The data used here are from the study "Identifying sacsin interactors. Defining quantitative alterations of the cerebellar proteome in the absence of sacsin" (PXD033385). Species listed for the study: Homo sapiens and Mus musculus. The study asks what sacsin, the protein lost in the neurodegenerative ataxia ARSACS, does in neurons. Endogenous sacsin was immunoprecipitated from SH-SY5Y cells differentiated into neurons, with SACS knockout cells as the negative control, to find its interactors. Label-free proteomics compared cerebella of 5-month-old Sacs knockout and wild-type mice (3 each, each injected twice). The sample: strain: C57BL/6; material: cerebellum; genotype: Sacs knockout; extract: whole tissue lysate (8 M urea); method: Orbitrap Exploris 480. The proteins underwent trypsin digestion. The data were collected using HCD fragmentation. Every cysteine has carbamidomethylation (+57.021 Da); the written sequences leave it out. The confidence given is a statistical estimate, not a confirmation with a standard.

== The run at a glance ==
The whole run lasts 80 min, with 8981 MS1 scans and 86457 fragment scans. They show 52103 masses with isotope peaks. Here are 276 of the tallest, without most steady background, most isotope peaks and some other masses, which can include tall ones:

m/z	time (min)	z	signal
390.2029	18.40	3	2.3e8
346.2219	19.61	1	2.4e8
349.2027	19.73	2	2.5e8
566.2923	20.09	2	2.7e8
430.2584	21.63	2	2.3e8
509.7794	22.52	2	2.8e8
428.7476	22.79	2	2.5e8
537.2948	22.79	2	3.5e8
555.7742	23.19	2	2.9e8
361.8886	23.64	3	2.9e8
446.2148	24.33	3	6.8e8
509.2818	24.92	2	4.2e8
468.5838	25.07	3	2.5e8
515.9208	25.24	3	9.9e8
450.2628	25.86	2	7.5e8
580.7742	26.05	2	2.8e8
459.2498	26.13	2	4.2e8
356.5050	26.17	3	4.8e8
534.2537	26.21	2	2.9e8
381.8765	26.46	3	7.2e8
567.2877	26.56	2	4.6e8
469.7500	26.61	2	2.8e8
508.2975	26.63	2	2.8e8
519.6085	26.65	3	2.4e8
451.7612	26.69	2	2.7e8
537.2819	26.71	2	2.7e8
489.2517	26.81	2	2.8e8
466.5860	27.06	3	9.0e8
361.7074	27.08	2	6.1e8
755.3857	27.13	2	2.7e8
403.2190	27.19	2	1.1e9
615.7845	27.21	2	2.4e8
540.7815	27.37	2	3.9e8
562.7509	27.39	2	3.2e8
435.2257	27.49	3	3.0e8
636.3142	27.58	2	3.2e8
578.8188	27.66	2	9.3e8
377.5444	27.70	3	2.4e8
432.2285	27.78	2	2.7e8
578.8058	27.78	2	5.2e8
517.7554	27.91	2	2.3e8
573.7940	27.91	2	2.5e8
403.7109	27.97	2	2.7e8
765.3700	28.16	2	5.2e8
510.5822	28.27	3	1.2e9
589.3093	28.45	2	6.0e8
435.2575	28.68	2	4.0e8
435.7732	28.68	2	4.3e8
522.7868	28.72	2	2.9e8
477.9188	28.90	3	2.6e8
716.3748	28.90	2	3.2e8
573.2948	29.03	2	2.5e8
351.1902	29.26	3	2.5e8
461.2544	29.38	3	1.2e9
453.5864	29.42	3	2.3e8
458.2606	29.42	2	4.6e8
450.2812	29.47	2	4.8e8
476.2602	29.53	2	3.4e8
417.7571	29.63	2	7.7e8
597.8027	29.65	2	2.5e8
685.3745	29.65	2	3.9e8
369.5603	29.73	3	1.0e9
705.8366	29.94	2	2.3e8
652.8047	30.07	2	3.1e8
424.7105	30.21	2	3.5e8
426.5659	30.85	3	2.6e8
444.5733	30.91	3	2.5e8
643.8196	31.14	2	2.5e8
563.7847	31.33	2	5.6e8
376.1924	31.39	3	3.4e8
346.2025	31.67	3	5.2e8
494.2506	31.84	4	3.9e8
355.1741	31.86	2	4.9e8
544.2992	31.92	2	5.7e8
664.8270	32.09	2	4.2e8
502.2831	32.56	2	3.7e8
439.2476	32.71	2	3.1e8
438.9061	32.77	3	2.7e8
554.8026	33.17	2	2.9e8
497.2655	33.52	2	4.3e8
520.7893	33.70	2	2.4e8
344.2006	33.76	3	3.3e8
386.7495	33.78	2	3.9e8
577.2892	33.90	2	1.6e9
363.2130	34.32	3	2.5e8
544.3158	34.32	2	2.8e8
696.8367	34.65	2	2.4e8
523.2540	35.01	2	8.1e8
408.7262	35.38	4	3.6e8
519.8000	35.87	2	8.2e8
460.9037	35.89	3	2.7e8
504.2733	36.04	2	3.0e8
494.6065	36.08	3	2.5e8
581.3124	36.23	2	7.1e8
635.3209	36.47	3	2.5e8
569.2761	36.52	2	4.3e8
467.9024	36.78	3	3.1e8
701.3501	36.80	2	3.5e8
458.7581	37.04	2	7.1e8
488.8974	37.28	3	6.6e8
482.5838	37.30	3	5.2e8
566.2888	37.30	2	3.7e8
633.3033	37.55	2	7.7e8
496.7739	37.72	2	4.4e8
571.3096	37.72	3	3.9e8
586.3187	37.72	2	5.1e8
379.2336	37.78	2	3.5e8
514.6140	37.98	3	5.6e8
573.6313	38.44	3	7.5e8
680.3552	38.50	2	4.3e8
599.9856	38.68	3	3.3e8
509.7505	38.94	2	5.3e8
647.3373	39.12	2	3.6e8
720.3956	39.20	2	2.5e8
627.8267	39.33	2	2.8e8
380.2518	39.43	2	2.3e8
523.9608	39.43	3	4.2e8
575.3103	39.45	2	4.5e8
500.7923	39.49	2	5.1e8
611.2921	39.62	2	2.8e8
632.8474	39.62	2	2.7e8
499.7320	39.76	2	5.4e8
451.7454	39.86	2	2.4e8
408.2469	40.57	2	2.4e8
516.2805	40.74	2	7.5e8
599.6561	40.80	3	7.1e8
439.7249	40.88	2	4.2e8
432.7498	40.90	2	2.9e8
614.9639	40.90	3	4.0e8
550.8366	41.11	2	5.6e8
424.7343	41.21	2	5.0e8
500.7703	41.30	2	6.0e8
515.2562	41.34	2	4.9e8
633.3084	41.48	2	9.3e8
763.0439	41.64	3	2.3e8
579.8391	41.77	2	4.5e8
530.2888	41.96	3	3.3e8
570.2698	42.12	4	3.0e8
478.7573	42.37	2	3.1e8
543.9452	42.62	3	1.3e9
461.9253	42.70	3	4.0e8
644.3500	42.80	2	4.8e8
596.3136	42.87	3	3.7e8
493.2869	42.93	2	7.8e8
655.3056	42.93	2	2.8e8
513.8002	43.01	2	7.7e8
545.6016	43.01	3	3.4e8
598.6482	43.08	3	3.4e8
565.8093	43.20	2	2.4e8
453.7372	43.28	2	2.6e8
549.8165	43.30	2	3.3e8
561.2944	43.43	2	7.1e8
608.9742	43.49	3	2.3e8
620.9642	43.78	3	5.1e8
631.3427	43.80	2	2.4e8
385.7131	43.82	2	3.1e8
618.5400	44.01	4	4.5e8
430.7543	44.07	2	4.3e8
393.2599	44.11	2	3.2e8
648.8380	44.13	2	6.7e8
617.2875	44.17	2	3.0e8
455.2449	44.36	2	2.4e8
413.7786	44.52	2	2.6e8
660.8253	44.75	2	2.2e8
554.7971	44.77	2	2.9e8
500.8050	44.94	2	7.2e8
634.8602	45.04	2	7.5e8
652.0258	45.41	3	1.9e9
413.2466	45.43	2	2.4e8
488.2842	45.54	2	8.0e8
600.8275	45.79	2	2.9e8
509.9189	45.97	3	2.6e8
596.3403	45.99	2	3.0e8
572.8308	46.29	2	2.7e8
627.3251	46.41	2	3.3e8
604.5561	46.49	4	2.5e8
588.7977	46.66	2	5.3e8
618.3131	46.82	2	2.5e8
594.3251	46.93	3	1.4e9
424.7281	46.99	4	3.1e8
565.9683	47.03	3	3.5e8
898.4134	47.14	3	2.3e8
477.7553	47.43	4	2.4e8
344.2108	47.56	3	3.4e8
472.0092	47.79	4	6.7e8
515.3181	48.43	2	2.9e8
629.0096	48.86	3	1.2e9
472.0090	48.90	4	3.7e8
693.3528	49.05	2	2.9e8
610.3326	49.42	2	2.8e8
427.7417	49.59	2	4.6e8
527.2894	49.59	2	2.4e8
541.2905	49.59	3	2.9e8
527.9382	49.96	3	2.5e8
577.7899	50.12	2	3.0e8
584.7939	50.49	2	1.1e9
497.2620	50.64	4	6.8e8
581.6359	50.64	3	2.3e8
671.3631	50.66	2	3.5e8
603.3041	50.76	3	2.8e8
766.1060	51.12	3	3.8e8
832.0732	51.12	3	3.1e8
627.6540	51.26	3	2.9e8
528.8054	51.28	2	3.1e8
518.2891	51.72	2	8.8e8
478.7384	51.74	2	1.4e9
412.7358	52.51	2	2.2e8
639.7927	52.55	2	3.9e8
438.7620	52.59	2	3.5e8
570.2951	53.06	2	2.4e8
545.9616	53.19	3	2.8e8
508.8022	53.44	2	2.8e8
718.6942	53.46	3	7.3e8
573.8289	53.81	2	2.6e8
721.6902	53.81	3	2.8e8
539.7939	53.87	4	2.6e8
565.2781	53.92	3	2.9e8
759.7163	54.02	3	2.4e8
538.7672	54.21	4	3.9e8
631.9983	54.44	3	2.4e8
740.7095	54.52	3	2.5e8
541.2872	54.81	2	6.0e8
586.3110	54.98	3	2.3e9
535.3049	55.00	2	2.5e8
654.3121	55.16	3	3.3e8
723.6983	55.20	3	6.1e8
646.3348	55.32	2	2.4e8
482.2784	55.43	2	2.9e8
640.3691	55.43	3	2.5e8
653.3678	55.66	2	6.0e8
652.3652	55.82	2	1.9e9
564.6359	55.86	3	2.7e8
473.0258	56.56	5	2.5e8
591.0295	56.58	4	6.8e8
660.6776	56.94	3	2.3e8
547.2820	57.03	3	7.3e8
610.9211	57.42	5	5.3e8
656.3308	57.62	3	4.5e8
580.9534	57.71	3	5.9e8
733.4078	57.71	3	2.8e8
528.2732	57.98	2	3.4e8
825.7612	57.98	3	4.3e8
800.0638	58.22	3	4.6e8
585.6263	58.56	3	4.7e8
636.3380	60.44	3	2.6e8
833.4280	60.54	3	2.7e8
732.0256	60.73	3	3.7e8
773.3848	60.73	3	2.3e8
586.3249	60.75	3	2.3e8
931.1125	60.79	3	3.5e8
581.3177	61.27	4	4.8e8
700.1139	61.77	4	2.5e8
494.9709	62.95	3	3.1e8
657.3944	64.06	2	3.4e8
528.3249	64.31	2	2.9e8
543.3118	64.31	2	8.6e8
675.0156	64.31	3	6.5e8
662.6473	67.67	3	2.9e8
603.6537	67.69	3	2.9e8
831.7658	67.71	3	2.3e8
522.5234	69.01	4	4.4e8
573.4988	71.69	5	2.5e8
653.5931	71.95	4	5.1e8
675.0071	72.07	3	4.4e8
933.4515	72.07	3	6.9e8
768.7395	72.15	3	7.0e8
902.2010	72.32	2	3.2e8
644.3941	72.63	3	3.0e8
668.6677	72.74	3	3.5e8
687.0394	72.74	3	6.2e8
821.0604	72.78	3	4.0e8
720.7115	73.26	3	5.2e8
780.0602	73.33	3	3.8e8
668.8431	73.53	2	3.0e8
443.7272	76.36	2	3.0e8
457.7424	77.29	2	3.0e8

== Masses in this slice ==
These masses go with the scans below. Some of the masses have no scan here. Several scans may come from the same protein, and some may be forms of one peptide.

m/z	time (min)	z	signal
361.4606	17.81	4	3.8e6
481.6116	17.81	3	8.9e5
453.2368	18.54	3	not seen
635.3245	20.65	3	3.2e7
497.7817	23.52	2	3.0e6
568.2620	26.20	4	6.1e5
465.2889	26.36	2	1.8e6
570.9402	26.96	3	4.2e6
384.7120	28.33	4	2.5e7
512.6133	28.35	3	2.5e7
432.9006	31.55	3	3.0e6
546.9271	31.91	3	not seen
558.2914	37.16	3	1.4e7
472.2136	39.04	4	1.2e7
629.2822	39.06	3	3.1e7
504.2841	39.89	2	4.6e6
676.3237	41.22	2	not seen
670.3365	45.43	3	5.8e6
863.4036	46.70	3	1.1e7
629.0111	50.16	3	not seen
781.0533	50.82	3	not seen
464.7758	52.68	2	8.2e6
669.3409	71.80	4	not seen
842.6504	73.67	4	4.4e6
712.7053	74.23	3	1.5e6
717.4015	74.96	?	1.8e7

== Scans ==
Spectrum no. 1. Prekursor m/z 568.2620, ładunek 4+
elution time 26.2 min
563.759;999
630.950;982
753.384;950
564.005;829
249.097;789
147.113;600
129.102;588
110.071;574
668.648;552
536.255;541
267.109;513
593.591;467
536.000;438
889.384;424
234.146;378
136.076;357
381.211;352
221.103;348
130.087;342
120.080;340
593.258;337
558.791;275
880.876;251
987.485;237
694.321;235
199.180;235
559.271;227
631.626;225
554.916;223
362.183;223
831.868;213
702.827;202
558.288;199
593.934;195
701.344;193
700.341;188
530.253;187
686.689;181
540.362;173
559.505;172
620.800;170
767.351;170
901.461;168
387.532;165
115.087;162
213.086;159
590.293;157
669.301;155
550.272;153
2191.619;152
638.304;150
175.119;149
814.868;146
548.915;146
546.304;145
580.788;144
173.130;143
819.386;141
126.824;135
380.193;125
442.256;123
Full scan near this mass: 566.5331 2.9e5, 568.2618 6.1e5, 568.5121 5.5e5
Candidate sequences:
- EHLLDEEEDEEEARRQSR - 0.99
From: WD repeat-containing protein 7 (Wdr7, Q920I9)
Peak labels:
ion	m/z
imm H	110.071
y1	175.119
b2-18	249.097
b2	267.109
b3-18	362.183
b3	380.193
y9^3	387.532
y17^4	536.000
y17^4 M+1	536.255
y13^3	554.916
p-18^4	563.759
p-17^4	564.005
y9^2	580.788
b5-18	590.293
y14^3	593.258
y14^3 M+1	593.591
y15^3	630.950
y10^2	638.304
y16^3	668.648
y11-17^2	694.321
y11^2	702.827
y12^2	767.351
y13^2	831.868
y14-17^2	880.876
y14^2	889.384

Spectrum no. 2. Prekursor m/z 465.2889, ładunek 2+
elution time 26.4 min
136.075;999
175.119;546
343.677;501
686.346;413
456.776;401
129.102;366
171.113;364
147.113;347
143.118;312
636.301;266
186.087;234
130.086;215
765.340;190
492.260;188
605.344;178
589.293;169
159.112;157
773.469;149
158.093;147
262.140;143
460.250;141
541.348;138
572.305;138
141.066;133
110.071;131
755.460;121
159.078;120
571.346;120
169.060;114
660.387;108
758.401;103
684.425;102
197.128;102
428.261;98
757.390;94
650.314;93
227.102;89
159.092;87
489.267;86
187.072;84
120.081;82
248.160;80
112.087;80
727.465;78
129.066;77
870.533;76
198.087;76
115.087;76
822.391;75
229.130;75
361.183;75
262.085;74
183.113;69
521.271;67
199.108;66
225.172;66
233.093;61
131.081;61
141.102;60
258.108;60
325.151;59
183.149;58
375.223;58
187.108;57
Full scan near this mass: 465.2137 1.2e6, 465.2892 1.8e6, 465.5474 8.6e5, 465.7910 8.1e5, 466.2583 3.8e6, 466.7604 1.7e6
Candidate sequences:
- RIVAMIAR - 0.98
From: AP-3 complex subunit beta-2 (Ap3b2, Q9JME5)
Peak labels:
ion	m/z
imm R-17	112.087
y1-17	158.093
y1	175.119
y2-17	229.130
p-17^2	456.776
b5	571.346
y6	660.387
b6	684.425
a7	727.465
b7	755.460
y7	773.469

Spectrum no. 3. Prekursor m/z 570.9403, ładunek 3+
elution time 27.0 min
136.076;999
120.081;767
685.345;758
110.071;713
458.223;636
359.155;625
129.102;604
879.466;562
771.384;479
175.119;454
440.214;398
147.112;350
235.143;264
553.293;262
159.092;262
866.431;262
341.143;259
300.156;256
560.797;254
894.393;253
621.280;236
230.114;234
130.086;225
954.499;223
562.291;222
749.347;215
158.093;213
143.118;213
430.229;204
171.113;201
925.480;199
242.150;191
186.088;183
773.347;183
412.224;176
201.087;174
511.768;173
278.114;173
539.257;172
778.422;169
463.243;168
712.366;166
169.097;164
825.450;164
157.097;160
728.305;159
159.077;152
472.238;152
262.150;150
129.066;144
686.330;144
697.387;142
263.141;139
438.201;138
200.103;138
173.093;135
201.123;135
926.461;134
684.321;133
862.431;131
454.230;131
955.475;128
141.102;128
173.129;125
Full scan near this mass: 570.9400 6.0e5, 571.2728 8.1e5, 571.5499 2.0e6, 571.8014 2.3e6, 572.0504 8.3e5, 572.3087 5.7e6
Candidate sequences: unidentified

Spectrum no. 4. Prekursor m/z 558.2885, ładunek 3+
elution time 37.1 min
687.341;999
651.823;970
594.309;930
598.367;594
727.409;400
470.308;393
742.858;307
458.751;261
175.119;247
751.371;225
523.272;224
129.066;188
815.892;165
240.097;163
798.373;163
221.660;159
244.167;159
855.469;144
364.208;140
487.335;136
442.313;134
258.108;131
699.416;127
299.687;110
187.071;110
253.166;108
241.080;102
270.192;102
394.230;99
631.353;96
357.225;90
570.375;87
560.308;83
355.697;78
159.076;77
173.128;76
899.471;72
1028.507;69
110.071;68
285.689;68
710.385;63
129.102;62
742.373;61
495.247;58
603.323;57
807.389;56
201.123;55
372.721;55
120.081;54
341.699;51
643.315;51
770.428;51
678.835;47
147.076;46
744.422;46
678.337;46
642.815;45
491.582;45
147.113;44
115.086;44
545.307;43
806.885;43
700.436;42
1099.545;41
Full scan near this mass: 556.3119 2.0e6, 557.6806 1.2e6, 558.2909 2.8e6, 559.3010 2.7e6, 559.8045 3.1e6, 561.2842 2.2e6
Candidate sequences:
- ELKDQLQALQDSER - 0.90
From: E3 ubiquitin-protein ligase TRIM62 (TRIM62, Q9BVG3, Homo sapiens)
Peak labels:
ion	m/z
y1	175.119
b6-17^2	355.697
b6^2	364.208
y10^2	594.309
y11-18^2	642.815
y11-17^2	643.315
y11^2	651.823
a6	699.416
b6-17	710.385
b6	727.409
b7	855.469

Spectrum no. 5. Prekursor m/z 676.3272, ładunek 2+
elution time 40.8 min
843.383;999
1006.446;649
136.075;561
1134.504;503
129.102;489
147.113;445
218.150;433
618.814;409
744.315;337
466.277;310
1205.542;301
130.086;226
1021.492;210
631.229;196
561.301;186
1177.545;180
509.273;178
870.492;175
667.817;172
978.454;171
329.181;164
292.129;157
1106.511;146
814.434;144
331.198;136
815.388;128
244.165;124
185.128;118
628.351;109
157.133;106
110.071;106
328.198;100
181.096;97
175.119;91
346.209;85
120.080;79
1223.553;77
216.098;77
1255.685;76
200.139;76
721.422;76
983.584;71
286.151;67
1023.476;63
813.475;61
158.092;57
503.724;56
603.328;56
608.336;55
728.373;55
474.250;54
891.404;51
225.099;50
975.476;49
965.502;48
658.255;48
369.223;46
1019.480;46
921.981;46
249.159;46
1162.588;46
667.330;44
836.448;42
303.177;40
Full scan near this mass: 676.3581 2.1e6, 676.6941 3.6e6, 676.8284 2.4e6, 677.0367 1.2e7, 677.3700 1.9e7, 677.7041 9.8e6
Candidate sequences:
- DDREDLVYQAK - 0.99
From: 14-3-3 protein epsilon (Ywhae, P62259)
Peak labels:
ion	m/z
y1-18	129.102
y1-17	130.086
imm Y	136.075
y1	147.113
y2-18	200.139
y2	218.150
internal-RE	286.151
internal-YQ	292.129
y3-18	328.198
y3-17	329.181
y3	346.209
b8^2	503.724
y4	509.273
y9^2	561.301
y5	608.336
y10^2	618.814
b5	631.229
p-17^2	667.817
y6	721.422
b6	744.315
a7	815.388
y7	836.448
b7	843.383
a8	978.454
b8	1006.446
a9	1106.511
b9	1134.504
a10	1177.545
b10	1205.542

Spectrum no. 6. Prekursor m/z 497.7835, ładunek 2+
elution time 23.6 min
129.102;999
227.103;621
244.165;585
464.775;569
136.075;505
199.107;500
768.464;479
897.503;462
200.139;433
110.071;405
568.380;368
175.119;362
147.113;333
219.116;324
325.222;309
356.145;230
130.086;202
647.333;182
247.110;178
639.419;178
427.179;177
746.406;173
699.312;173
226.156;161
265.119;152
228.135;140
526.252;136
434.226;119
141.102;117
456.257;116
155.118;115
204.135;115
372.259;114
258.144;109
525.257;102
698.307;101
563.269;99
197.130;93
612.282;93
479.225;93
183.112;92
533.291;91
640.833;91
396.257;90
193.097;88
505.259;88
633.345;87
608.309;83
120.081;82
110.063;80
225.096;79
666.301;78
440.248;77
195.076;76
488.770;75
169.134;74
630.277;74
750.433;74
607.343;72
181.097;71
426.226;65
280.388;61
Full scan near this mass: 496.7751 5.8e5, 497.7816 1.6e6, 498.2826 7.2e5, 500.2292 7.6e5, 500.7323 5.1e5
Candidate sequences:
- PEEAPVKPK - 0.99
From: NAD(P) transhydrogenase, mitochondrial (Nnt, Q61941)
Peak labels:
ion	m/z
y1-18	129.102
y1-17	130.086
y1	147.113
a2	199.107
y2-18	226.156
b2	227.103
y2	244.165
internal-PVK	325.222
b3	356.145
y3	372.259
internal-APVK	396.257
b4	427.179
y8-18^2	440.248
p-18^2	488.770
y5	568.380
y6	639.419
y7	768.464
y8	897.503

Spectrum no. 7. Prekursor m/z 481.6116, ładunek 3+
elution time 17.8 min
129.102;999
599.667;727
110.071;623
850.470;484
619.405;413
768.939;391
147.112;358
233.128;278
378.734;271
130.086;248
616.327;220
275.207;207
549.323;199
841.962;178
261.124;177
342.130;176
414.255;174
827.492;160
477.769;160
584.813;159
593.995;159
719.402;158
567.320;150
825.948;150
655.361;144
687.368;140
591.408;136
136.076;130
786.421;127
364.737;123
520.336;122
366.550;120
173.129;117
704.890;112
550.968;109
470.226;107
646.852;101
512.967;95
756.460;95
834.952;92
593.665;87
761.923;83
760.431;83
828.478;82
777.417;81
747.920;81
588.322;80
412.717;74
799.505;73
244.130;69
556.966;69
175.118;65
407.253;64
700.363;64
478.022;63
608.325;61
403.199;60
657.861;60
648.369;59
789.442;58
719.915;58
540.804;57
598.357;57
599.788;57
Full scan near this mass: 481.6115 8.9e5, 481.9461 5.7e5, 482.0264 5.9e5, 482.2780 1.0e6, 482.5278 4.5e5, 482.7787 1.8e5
Candidate sequences:
- RHLLVHAPEDKK - 0.99
From: ATP-citrate synthase (Acly, Q91V92)
Peak labels:
ion	m/z
imm H	110.071
y1-18	129.102
y1-17	130.086
y1	147.112
y2	275.207
internal-PED	342.130
b6^2	378.734
b3	407.253
y7^2	412.717
b7^2	414.255
internal-PEDK	470.226
b4	520.336
b10^2	584.813
a5	591.408
y5	616.327
b5	619.405
y6	687.368
b6	756.460
a7	799.505
b7	827.492

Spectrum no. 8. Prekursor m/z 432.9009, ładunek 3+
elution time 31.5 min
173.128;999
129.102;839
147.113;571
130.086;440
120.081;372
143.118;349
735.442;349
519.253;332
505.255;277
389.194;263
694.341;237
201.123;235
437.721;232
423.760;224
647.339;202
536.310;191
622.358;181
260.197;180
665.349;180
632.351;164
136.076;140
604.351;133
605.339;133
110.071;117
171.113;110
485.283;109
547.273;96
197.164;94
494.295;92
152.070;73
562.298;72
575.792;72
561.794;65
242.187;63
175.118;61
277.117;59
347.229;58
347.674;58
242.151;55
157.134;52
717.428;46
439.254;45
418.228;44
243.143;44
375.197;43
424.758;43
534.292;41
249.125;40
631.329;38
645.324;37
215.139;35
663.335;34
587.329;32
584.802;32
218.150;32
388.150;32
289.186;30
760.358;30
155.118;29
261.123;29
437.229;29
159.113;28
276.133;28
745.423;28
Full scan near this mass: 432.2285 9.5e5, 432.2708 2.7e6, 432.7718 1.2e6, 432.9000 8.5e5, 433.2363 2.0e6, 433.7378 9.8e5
Candidate sequences:
- RRGMFEPYLK - 0.90
From: AP-3 complex subunit beta-2 (Ap3b2, Q9JME5)
Peak labels:
ion	m/z
imm F	120.081
y1-18	129.102
y1-17	130.086
imm Y	136.076
y1	147.113
y2-18	242.187
y2	260.197
b6^2	389.194
b7^2	437.721
b8^2	519.253
y9-18^2	561.794
y9-18^2 M+1	562.298
b9^2	575.792
b6-17	760.358

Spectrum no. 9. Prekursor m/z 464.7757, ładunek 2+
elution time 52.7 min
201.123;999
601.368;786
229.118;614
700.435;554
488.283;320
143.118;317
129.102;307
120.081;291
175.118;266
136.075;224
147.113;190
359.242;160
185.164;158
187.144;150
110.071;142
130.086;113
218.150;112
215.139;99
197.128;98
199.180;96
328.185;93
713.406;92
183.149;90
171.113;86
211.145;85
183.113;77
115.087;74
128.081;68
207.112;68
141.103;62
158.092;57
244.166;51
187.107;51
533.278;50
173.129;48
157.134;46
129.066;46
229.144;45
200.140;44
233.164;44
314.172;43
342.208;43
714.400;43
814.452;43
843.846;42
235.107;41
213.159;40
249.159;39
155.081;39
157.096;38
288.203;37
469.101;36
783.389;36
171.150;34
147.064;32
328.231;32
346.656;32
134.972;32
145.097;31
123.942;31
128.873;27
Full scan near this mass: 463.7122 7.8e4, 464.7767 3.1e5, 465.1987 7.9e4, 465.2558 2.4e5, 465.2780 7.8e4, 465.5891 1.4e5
Candidate sequences:
- DLVIEALR - 0.99
From: Cortactin-binding protein 2 (Cttnbp2, B9EJA2)
Peak labels:
ion	m/z
y1-17	158.092
y1	175.118
internal-LV-28	185.164
a2	201.123
internal-LV	213.159
b2	229.118
y2	288.203
internal-IEA	314.172
b3	328.185
y3	359.242
y4	488.283
y5	601.368
y6	700.435

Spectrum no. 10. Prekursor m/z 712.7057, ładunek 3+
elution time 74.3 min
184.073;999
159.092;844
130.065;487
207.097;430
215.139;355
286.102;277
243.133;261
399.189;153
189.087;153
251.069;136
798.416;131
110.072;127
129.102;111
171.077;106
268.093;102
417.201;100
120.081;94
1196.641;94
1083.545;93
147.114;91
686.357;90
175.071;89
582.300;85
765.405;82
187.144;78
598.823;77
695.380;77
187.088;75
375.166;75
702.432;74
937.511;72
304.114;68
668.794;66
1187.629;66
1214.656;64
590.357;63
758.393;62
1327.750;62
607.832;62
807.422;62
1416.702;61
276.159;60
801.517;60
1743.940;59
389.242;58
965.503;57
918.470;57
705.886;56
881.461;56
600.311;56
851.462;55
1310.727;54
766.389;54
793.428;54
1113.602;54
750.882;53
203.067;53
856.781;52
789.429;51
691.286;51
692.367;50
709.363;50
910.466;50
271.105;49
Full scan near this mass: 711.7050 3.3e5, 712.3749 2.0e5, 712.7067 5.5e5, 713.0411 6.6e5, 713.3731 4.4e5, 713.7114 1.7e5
Candidate sequences:
- DSTLIM(ox)QLLRDNLTLWTS - 0.99
From: 14-3-3 protein epsilon (Ywhae, P62259) (or a close relative)
Peak labels:
ion	m/z
imm W	159.092
a2	175.071
y2-18	189.087
b2	203.067
y2	207.097
b3-18	286.102
b3	304.114
y3-18	375.166
b4-18	399.189
b4	417.201
b13^2	765.405
b14-17^2	807.422
y14-18^2	851.462
b8	918.470
b16^2	965.503
b10	1187.629
b12	1416.702
b15	1743.940

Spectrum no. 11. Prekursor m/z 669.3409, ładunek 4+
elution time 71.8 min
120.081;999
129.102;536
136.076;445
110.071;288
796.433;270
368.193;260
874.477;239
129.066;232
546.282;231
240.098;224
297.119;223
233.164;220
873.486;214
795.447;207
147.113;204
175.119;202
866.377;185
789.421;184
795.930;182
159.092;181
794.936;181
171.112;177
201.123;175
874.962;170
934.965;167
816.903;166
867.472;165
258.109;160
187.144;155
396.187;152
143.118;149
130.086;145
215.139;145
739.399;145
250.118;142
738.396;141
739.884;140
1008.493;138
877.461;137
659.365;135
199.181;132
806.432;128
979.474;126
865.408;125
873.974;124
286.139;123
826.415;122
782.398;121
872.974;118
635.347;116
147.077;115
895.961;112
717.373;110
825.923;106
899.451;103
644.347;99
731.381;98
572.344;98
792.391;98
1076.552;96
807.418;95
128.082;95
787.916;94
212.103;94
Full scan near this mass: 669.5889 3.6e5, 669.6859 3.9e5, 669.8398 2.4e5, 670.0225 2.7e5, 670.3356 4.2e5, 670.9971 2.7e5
Candidate sequences:
- ISRDRLSASSLTM(ox)ESFAFLWAGGR - 0.90
From: Heterogeneous nuclear ribonucleoprotein U (Hnrnpu, Q8VEK3)
Peak labels:
ion	m/z
imm F	120.081
imm W	159.092
y1	175.119
b2	201.123
y5	546.282
b12-18^2	635.347
b12^2	644.347
y6	659.365
b14^2	782.398
y14-18^2	792.391
y7	806.432
b15-18^2	816.903
b15^2	825.923
y8	877.461
b16^2	899.451
b17^2	934.965
b18^2	1008.493

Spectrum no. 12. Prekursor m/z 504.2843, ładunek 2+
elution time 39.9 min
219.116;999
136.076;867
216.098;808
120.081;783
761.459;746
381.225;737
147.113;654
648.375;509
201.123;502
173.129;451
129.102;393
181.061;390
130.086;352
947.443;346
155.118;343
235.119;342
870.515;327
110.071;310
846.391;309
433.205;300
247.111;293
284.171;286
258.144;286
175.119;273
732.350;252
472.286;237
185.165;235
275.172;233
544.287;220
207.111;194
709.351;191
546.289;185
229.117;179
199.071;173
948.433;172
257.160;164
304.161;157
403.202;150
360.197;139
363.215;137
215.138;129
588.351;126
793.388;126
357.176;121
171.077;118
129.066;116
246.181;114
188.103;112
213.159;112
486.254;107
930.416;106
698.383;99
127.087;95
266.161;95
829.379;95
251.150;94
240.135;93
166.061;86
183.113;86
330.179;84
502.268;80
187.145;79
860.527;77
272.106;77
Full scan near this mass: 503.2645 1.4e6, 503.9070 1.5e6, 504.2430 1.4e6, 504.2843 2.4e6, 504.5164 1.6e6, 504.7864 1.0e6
Candidate sequences:
- M(ox)VIGTMLVK - 0.99
From: AP-3 complex subunit beta-2 (Ap3b2, Q9JME5)
Peak labels:
ion	m/z
y1-18	129.102
y1-17	130.086
y1	147.113
b2-64	183.113
a2	219.116
y2	246.181
b2	247.111
b3	360.197
internal-IGTM	403.202
p-64^2	472.286
y6	648.375
y7	761.459
y8	860.527

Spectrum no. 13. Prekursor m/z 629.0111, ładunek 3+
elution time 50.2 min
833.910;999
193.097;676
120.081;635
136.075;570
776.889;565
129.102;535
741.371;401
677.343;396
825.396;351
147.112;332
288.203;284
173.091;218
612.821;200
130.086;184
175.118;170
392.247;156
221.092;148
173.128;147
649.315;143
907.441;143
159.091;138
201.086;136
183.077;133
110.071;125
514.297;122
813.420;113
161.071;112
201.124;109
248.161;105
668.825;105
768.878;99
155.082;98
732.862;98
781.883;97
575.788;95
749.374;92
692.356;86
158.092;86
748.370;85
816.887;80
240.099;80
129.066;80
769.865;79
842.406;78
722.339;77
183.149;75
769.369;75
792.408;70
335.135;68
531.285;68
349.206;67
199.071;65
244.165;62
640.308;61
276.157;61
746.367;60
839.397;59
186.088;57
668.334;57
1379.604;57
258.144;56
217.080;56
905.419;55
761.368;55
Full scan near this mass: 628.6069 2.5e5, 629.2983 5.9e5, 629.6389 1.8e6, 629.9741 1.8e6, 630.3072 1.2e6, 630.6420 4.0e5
Candidate sequences: unidentified

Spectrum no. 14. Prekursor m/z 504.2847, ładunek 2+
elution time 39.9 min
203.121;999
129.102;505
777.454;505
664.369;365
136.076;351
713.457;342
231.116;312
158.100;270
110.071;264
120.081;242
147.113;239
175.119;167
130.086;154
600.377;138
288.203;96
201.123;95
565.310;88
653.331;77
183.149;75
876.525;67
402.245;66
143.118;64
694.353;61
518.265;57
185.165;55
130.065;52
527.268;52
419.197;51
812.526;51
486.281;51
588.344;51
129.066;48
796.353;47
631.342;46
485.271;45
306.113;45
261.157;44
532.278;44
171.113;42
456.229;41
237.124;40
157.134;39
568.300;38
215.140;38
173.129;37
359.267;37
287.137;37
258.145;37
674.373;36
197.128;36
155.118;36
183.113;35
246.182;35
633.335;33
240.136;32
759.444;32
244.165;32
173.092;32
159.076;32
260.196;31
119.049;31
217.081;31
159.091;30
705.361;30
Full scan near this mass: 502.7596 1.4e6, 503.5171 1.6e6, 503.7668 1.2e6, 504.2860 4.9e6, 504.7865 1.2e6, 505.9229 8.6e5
Candidate sequences:
- MVIGTM(ox)LVK - 0.99
From: AP-3 complex subunit beta-2 (Ap3b2, Q9JME5)
Peak labels:
ion	m/z
y1-18	129.102
y1-17	130.086
y1	147.113
a2	203.121
b2	231.116
y2	246.182
internal-GTM(ox)	306.113
y3	359.267
internal-IGTM(ox)	419.197
y6	664.369
y7-64	713.457
y7-18	759.444
y7	777.454
y8-64	812.526
y8	876.525

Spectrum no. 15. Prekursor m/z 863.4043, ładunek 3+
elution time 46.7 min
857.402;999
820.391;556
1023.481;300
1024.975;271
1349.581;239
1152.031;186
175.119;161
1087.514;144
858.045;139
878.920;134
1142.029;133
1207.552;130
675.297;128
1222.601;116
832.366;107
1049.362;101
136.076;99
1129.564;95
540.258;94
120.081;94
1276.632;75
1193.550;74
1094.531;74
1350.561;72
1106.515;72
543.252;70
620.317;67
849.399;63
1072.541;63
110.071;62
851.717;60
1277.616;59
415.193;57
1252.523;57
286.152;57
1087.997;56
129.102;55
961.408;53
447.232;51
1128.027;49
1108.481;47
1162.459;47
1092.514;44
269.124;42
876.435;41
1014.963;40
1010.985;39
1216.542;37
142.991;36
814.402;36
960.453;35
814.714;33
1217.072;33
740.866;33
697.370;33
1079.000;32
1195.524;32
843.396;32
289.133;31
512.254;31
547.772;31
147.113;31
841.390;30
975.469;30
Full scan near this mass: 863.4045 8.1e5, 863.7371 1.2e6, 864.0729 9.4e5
Candidate sequences:
- EREQPPRFAQPGSFEYEYAMR - 0.99
From: Non-POU domain-containing octamer-binding protein (Nono, Q99K48)
Peak labels:
ion	m/z
imm F	120.081
imm Y	136.076
y1	175.119
b2-17	269.124
b2	286.152
y2-17	289.133
b3	415.193
b7^2	447.232
b8-17^2	512.254
y4	540.258
b4	543.252
b9-17^2	547.772
b10^2	620.317
y11^2	675.297
b13^2	740.866
b14^2	814.402
y20^3	820.391
y6	832.366
p-18^3	857.402
b7-17	876.435
b15^2	878.920
b16^2	960.453
y7	961.408
y17-17^2	1014.963
y17^2	1023.481
b17^2	1024.975
y18-17^2	1079.000
y18^2	1087.514
b9-17	1094.531
b18^2	1106.515
y8	1108.481
b19^2	1142.029
y19^2	1152.031
y9	1195.524
b20^2	1207.552
b10-17	1222.601
y10	1252.523
y11	1349.581

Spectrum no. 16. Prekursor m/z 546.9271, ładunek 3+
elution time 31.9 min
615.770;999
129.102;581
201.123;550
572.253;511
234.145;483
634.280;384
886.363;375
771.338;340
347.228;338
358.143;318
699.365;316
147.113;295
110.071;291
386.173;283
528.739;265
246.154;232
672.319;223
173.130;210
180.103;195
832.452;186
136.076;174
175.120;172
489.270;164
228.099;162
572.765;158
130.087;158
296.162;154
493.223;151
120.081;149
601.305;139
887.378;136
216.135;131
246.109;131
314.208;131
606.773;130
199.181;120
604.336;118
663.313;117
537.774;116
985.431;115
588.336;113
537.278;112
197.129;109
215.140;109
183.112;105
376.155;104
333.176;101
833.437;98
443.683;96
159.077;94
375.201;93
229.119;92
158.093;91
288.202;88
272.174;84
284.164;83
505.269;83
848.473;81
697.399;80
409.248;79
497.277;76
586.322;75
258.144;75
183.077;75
Candidate sequences:
- (pyro)-EALLSSAVDHGSDEAR - 0.75
From: T-complex protein 1 subunit beta (Cct2, P80314), if the peptide is right
Peak labels:
ion	m/z
imm H	110.071
y1-17	158.093
internal-SA	159.077
internal-LS-28	173.130
y1	175.120
b2	183.077
internal-LS-18	183.112
internal-LS	201.123
internal-SSA-18	228.099
internal-SSA	246.109
y2	246.154
internal-SAV	258.144
b3	296.162
internal-LLS	314.208
y3	375.201
y7^2	386.173
b4	409.248
y8^2	443.683
y9^2	493.223
y10^2	528.739
y11^2	572.253
y12-18^2	606.773
y12^2	615.770
y6	634.280
y13-18^2	663.313
y13^2	672.319
y7	771.338
y8	886.363
y9	985.431

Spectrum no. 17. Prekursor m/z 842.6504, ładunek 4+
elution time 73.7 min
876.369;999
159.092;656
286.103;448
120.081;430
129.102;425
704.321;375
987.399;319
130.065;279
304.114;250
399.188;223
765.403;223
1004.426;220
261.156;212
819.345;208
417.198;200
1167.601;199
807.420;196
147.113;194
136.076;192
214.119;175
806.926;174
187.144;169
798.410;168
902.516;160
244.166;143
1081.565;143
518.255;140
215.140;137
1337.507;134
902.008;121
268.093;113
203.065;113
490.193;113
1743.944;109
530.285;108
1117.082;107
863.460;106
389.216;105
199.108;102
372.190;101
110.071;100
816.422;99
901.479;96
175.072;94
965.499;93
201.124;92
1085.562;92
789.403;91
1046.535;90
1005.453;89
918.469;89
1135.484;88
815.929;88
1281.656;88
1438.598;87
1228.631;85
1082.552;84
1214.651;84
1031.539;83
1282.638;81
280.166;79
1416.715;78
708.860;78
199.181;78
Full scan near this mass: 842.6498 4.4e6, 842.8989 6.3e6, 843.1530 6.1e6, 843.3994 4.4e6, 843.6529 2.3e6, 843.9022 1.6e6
Against scan 10, the neutral mass is about 1231.48 Da heavier. Shared peaks include scan 10's b2, b3, b4, b8, b12, b13^2, b15 and b16^2. Moved by the same mass: scan 10's y2 to 1438.598 (y13 here).
Candidate sequences:
- DSTLIM(ox)QLLRDNLTLWTSDMQGDGEEQNK - 0.99
From: 14-3-3 protein epsilon (Ywhae, P62259)
Peak labels:
ion	m/z
y1-18	129.102
y1	147.113
imm W	159.092
a2	175.072
internal-TL-28	187.144
b2	203.065
internal-TL	215.140
y2	261.156
b3-18	286.103
b3	304.114
y3-17	372.190
y3	389.216
b4-18	399.188
b4	417.198
internal-WTSD	490.193
y4	518.255
b5	530.285
y6	704.321
b12^2	708.860
b13^2	765.403
b14-18^2	806.926
b14-17^2	807.420
b14^2	815.929
y7	819.345
b15-18^2	863.460
y8	876.369
b8	918.469
b16^2	965.499
y9-17	987.399
y9	1004.426
b9	1031.539
b19^2	1117.082
y10	1135.484
y12	1337.507
b12	1416.715
y13	1438.598
b15	1743.944

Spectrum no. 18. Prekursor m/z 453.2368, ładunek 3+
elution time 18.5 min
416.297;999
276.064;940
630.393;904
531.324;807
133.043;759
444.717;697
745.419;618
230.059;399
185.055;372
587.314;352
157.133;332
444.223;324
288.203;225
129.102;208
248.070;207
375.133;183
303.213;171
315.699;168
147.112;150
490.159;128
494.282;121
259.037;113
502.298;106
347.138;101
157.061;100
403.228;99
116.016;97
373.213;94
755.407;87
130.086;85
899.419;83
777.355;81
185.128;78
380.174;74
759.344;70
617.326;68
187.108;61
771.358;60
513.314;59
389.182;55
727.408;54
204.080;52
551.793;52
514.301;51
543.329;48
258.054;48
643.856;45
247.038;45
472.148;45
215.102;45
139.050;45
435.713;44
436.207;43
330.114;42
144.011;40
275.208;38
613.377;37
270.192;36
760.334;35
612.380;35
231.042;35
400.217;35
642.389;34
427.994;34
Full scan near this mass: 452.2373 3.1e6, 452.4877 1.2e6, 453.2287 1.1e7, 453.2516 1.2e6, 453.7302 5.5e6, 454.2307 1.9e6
Candidate sequences: no reliable match

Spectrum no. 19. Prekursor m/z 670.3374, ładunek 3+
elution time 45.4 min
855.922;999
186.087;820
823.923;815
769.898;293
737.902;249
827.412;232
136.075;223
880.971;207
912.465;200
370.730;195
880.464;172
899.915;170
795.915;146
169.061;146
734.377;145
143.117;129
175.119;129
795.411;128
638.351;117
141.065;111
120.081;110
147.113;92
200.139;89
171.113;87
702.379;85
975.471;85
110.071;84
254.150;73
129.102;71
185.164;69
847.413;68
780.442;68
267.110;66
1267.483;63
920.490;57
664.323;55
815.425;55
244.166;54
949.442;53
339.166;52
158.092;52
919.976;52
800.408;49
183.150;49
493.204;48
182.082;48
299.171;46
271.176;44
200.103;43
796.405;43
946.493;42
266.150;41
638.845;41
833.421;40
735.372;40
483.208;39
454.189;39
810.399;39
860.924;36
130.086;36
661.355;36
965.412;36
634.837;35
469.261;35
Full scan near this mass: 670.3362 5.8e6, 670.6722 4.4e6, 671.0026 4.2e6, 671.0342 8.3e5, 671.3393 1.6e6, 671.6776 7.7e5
Candidate sequences:
- ANIGDAQAM(ox)GQRPITFFR - 0.99
From: Alanine aminotransferase 1 (Gpt, Q8QZR5)
Peak labels:
ion	m/z
imm F	120.081
internal-IG-28	143.117
a2	158.092
b2-17	169.061
internal-IG	171.113
y1	175.119
b2	186.087
internal-AQ	200.103
a3	271.176
b3	299.171
b4-17	339.166
b5-17	454.189
y10^2	634.837
y12-64^2	702.379
y12^2	734.377
y13-64^2	737.902
y13^2	769.898
y6	780.442
y14-64^2	795.411
y14-64^2 M+1	795.915
y15-64^2	823.923
y14^2	827.412
y15-17^2	847.413
y15^2	855.922
y16-64^2	880.464
y16-64^2 M+1	880.971
y16^2	912.465

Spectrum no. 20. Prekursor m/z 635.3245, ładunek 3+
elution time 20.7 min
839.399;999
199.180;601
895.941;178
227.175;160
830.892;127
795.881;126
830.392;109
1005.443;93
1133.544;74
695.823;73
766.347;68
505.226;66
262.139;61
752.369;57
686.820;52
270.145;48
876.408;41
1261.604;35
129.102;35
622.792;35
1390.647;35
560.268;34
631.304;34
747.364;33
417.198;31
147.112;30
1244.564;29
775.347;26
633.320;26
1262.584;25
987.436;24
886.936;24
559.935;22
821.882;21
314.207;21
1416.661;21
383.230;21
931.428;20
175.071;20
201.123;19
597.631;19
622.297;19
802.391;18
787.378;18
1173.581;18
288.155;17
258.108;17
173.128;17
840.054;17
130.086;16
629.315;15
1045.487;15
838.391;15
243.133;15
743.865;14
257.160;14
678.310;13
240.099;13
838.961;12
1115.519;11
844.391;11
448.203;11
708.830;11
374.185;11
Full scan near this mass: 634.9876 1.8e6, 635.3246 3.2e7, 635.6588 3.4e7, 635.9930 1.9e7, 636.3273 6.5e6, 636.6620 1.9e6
Candidate sequences:
- IISSIEQKEENKGGEDK - 0.99
From: 14-3-3 protein epsilon (Ywhae, P62259)
Peak labels:
ion	m/z
y1-18	129.102
y1-17	130.086
y1	147.112
internal-IS-28	173.128
internal-SS	175.071
a2	199.180
internal-IS	201.123
b2	227.175
internal-EQ-18	240.099
internal-IE	243.133
internal-QK	257.160
internal-EQ	258.108
y2	262.139
internal-ISS-18	270.145
internal-ISS	288.155
b3	314.207
y7^2	374.185
b4-18	383.230
internal-SSIE	417.198
y4	448.203
y5	505.226
y15^3	559.935
y15^3 M+1	560.268
y16^3	597.631
y11-18^2	622.297
y11-17^2	622.792
p-18^3	629.315
y11^2	631.304
y6	633.320
y12-18^2	686.820
y12^2	695.823
y7	747.364
y13^2	752.369
y14-17^2	787.378
y14^2	795.881
y15-18^2	830.392
y15-17^2	830.892
y15^2	839.399
y8	876.408
y16-18^2	886.936
y16^2	895.941
y9-18	987.436
y9	1005.443
y10	1133.544
y11-17	1244.564
y11	1261.604
y12	1390.647

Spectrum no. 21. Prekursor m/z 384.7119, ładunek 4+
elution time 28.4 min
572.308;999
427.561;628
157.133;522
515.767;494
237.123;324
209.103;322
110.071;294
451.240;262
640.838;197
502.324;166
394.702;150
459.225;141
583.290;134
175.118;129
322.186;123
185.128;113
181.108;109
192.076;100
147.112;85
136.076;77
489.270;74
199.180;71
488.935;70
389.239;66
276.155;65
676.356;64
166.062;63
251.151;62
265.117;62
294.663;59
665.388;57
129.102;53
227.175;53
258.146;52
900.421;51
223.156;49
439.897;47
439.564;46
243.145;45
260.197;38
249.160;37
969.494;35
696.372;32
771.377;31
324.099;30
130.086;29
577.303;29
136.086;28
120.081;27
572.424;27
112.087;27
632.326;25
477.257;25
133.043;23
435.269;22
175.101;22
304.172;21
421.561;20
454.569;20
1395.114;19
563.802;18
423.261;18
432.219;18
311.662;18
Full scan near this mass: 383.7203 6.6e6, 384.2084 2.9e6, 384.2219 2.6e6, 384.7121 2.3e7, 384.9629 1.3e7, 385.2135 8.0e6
Candidate sequences:
- ALAHLLEAERQER - 0.99
From: ProSAAS (Pcsk1n, Q9QXV0)
Peak labels:
ion	m/z
imm H	110.071
imm R-17	112.087
a2	157.133
y1	175.118
internal-AH-28	181.108
b2	185.128
internal-LL-28	199.180
internal-AH	209.103
internal-HL-28	223.156
internal-LL	227.175
internal-HL	251.151
y4^2	294.663
internal-LAH	322.186
y6^2	394.702
y10^3	427.561
y3	432.219
internal-LAHL	435.269
y11^3	451.240
y7^2	459.225
y12^3	488.935
y12^3 M+1	489.270
y8^2	515.767
y9^2	572.308
y10-17^2	632.326
y10^2	640.838
y11^2	676.356
y6-17	771.377
y7-17	900.421

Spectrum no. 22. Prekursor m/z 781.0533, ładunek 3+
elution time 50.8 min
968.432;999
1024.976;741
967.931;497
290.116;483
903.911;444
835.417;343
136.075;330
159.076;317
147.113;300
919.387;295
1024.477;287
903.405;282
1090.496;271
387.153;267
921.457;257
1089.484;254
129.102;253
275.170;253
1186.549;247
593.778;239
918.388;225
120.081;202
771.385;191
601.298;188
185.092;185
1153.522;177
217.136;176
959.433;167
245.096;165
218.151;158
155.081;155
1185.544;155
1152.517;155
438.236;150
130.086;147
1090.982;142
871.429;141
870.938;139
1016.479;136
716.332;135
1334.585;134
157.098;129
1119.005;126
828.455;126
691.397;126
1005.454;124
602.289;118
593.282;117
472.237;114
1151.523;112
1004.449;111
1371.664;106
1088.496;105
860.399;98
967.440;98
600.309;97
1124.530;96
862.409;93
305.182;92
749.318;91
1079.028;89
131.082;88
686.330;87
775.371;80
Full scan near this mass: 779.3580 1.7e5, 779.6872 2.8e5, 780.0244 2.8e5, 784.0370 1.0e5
Candidate sequences:
- SPSDITAGAGLGDGQWHSVSLSAK - 0.99
From: Contactin-associated protein-like 4 (Cntnap4, Q99P47)
Peak labels:
ion	m/z
y1-18	129.102
y1-17	130.086
y1	147.113
a2	157.098
b2	185.092
y2	218.151
y3	305.182
b4	387.153
y11^2	600.309
y13^2	686.330
y7	691.397
y15^2	771.385
p-17^3	775.371
y8	828.455
y17^2	835.417
b18-18^2	860.399
y18-17^2	862.409
y18^2	870.938
y19^2	921.457
y22^2	1079.028
b13-18	1124.530
y13	1371.664

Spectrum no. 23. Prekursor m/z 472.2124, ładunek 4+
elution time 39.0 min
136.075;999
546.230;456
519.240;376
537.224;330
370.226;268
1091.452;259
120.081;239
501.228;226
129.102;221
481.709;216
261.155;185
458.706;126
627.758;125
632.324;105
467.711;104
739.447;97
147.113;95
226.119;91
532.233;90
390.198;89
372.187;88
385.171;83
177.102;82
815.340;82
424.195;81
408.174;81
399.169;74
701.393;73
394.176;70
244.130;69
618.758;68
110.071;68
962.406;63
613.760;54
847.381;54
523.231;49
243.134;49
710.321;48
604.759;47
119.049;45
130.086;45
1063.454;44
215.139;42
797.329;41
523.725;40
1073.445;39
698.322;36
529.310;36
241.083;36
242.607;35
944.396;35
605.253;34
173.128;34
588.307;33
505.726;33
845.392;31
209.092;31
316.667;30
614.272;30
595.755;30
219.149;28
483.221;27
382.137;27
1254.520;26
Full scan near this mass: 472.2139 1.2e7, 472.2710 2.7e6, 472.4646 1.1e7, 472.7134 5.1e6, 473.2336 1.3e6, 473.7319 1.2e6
Candidate sequences:
- EDHGRGYFEYIEENK - 0.99
From: Heterogeneous nuclear ribonucleoprotein U (Hnrnpu, Q8VEK3)
Peak labels:
ion	m/z
imm H	110.071
imm F	120.081
y1-18	129.102
y1-17	130.086
imm Y	136.075
y1	147.113
internal-IE-28	215.139
internal-IE	243.134
y2-17	244.130
y2	261.155
y5^2	316.667
y3-18	372.187
b3	382.137
y3	390.198
b7-18^2	399.169
b7^2	408.174
p-18^4	467.711
b8^2	481.709
y4-18	501.228
y4	519.240
b9-18^2	537.224
b9^2	546.230
b10-18^2	618.758
b10^2	627.758
y5	632.324
b7-18	797.329
b7	815.340
b8-18	944.396
b8	962.406
a9	1063.454
b9-18	1073.445
b9	1091.452
b10	1254.520

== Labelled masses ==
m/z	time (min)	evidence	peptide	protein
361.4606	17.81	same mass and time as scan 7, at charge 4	RHLLVHAPEDKK	Acly
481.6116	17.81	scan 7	RHLLVHAPEDKK	Acly
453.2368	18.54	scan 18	unknown	-
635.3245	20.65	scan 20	IISSIEQKEENKGGEDK	Ywhae
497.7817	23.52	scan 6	PEEAPVKPK	Nnt
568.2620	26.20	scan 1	EHLLDEEEDEEEARRQSR	Wdr7
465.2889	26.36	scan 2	RIVAMIAR	Ap3b2
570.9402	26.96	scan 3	unknown	-
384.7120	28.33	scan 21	ALAHLLEAERQER	Pcsk1n
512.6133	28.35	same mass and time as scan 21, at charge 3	ALAHLLEAERQER	Pcsk1n
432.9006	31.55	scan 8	RRGMFEPYLK	Ap3b2
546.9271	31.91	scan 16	(pyro)-EALLSSAVDHGSDEAR (uncertain)	Cct2, if the peptide is right
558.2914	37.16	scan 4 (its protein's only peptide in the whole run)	ELKDQLQALQDSER	TRIM62 (rests on one peptide)
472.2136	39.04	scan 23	EDHGRGYFEYIEENK	Hnrnpu
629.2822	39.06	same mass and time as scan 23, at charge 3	EDHGRGYFEYIEENK	Hnrnpu
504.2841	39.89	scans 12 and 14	MVIGTM(ox)LVK	Ap3b2
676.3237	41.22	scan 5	DDREDLVYQAK	Ywhae
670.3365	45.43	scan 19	ANIGDAQAM(ox)GQRPITFFR	Gpt
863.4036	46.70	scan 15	EREQPPRFAQPGSFEYEYAMR	Nono
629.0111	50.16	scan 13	unknown	-
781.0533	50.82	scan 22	SPSDITAGAGLGDGQWHSVSLSAK	Cntnap4
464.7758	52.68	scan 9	DLVIEALR	Cttnbp2
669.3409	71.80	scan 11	ISRDRLSASSLTM(ox)ESFAFLWAGGR	Hnrnpu
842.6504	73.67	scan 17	DSTLIM(ox)QLLRDNLTLWTSDMQGDGEEQNK	Ywhae
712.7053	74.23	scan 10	DSTLIM(ox)QLLRDNLTLWTS	Ywhae (or a close relative)
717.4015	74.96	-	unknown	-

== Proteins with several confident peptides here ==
- Scans 2, 8, 12 and 14: 3 peptides of AP-3 complex subunit beta-2 (Ap3b2, Q9JME5). These scans cover residues 60-67, 369-378 and 1066-1074 of its 1082 residues.
- Scans 5, 10, 17 and 20: 4 peptides of 14-3-3 protein epsilon (Ywhae, P62259). These scans cover residues 2-12, 62-78 and 216-244 of its 255 residues. 1 of the peptides could also come from a close relative.
- Scans 11 and 23: 2 peptides of Heterogeneous nuclear ribonucleoprotein U (Hnrnpu, Q8VEK3). These scans cover residues 227-241 and 277-300 of its 800 residues.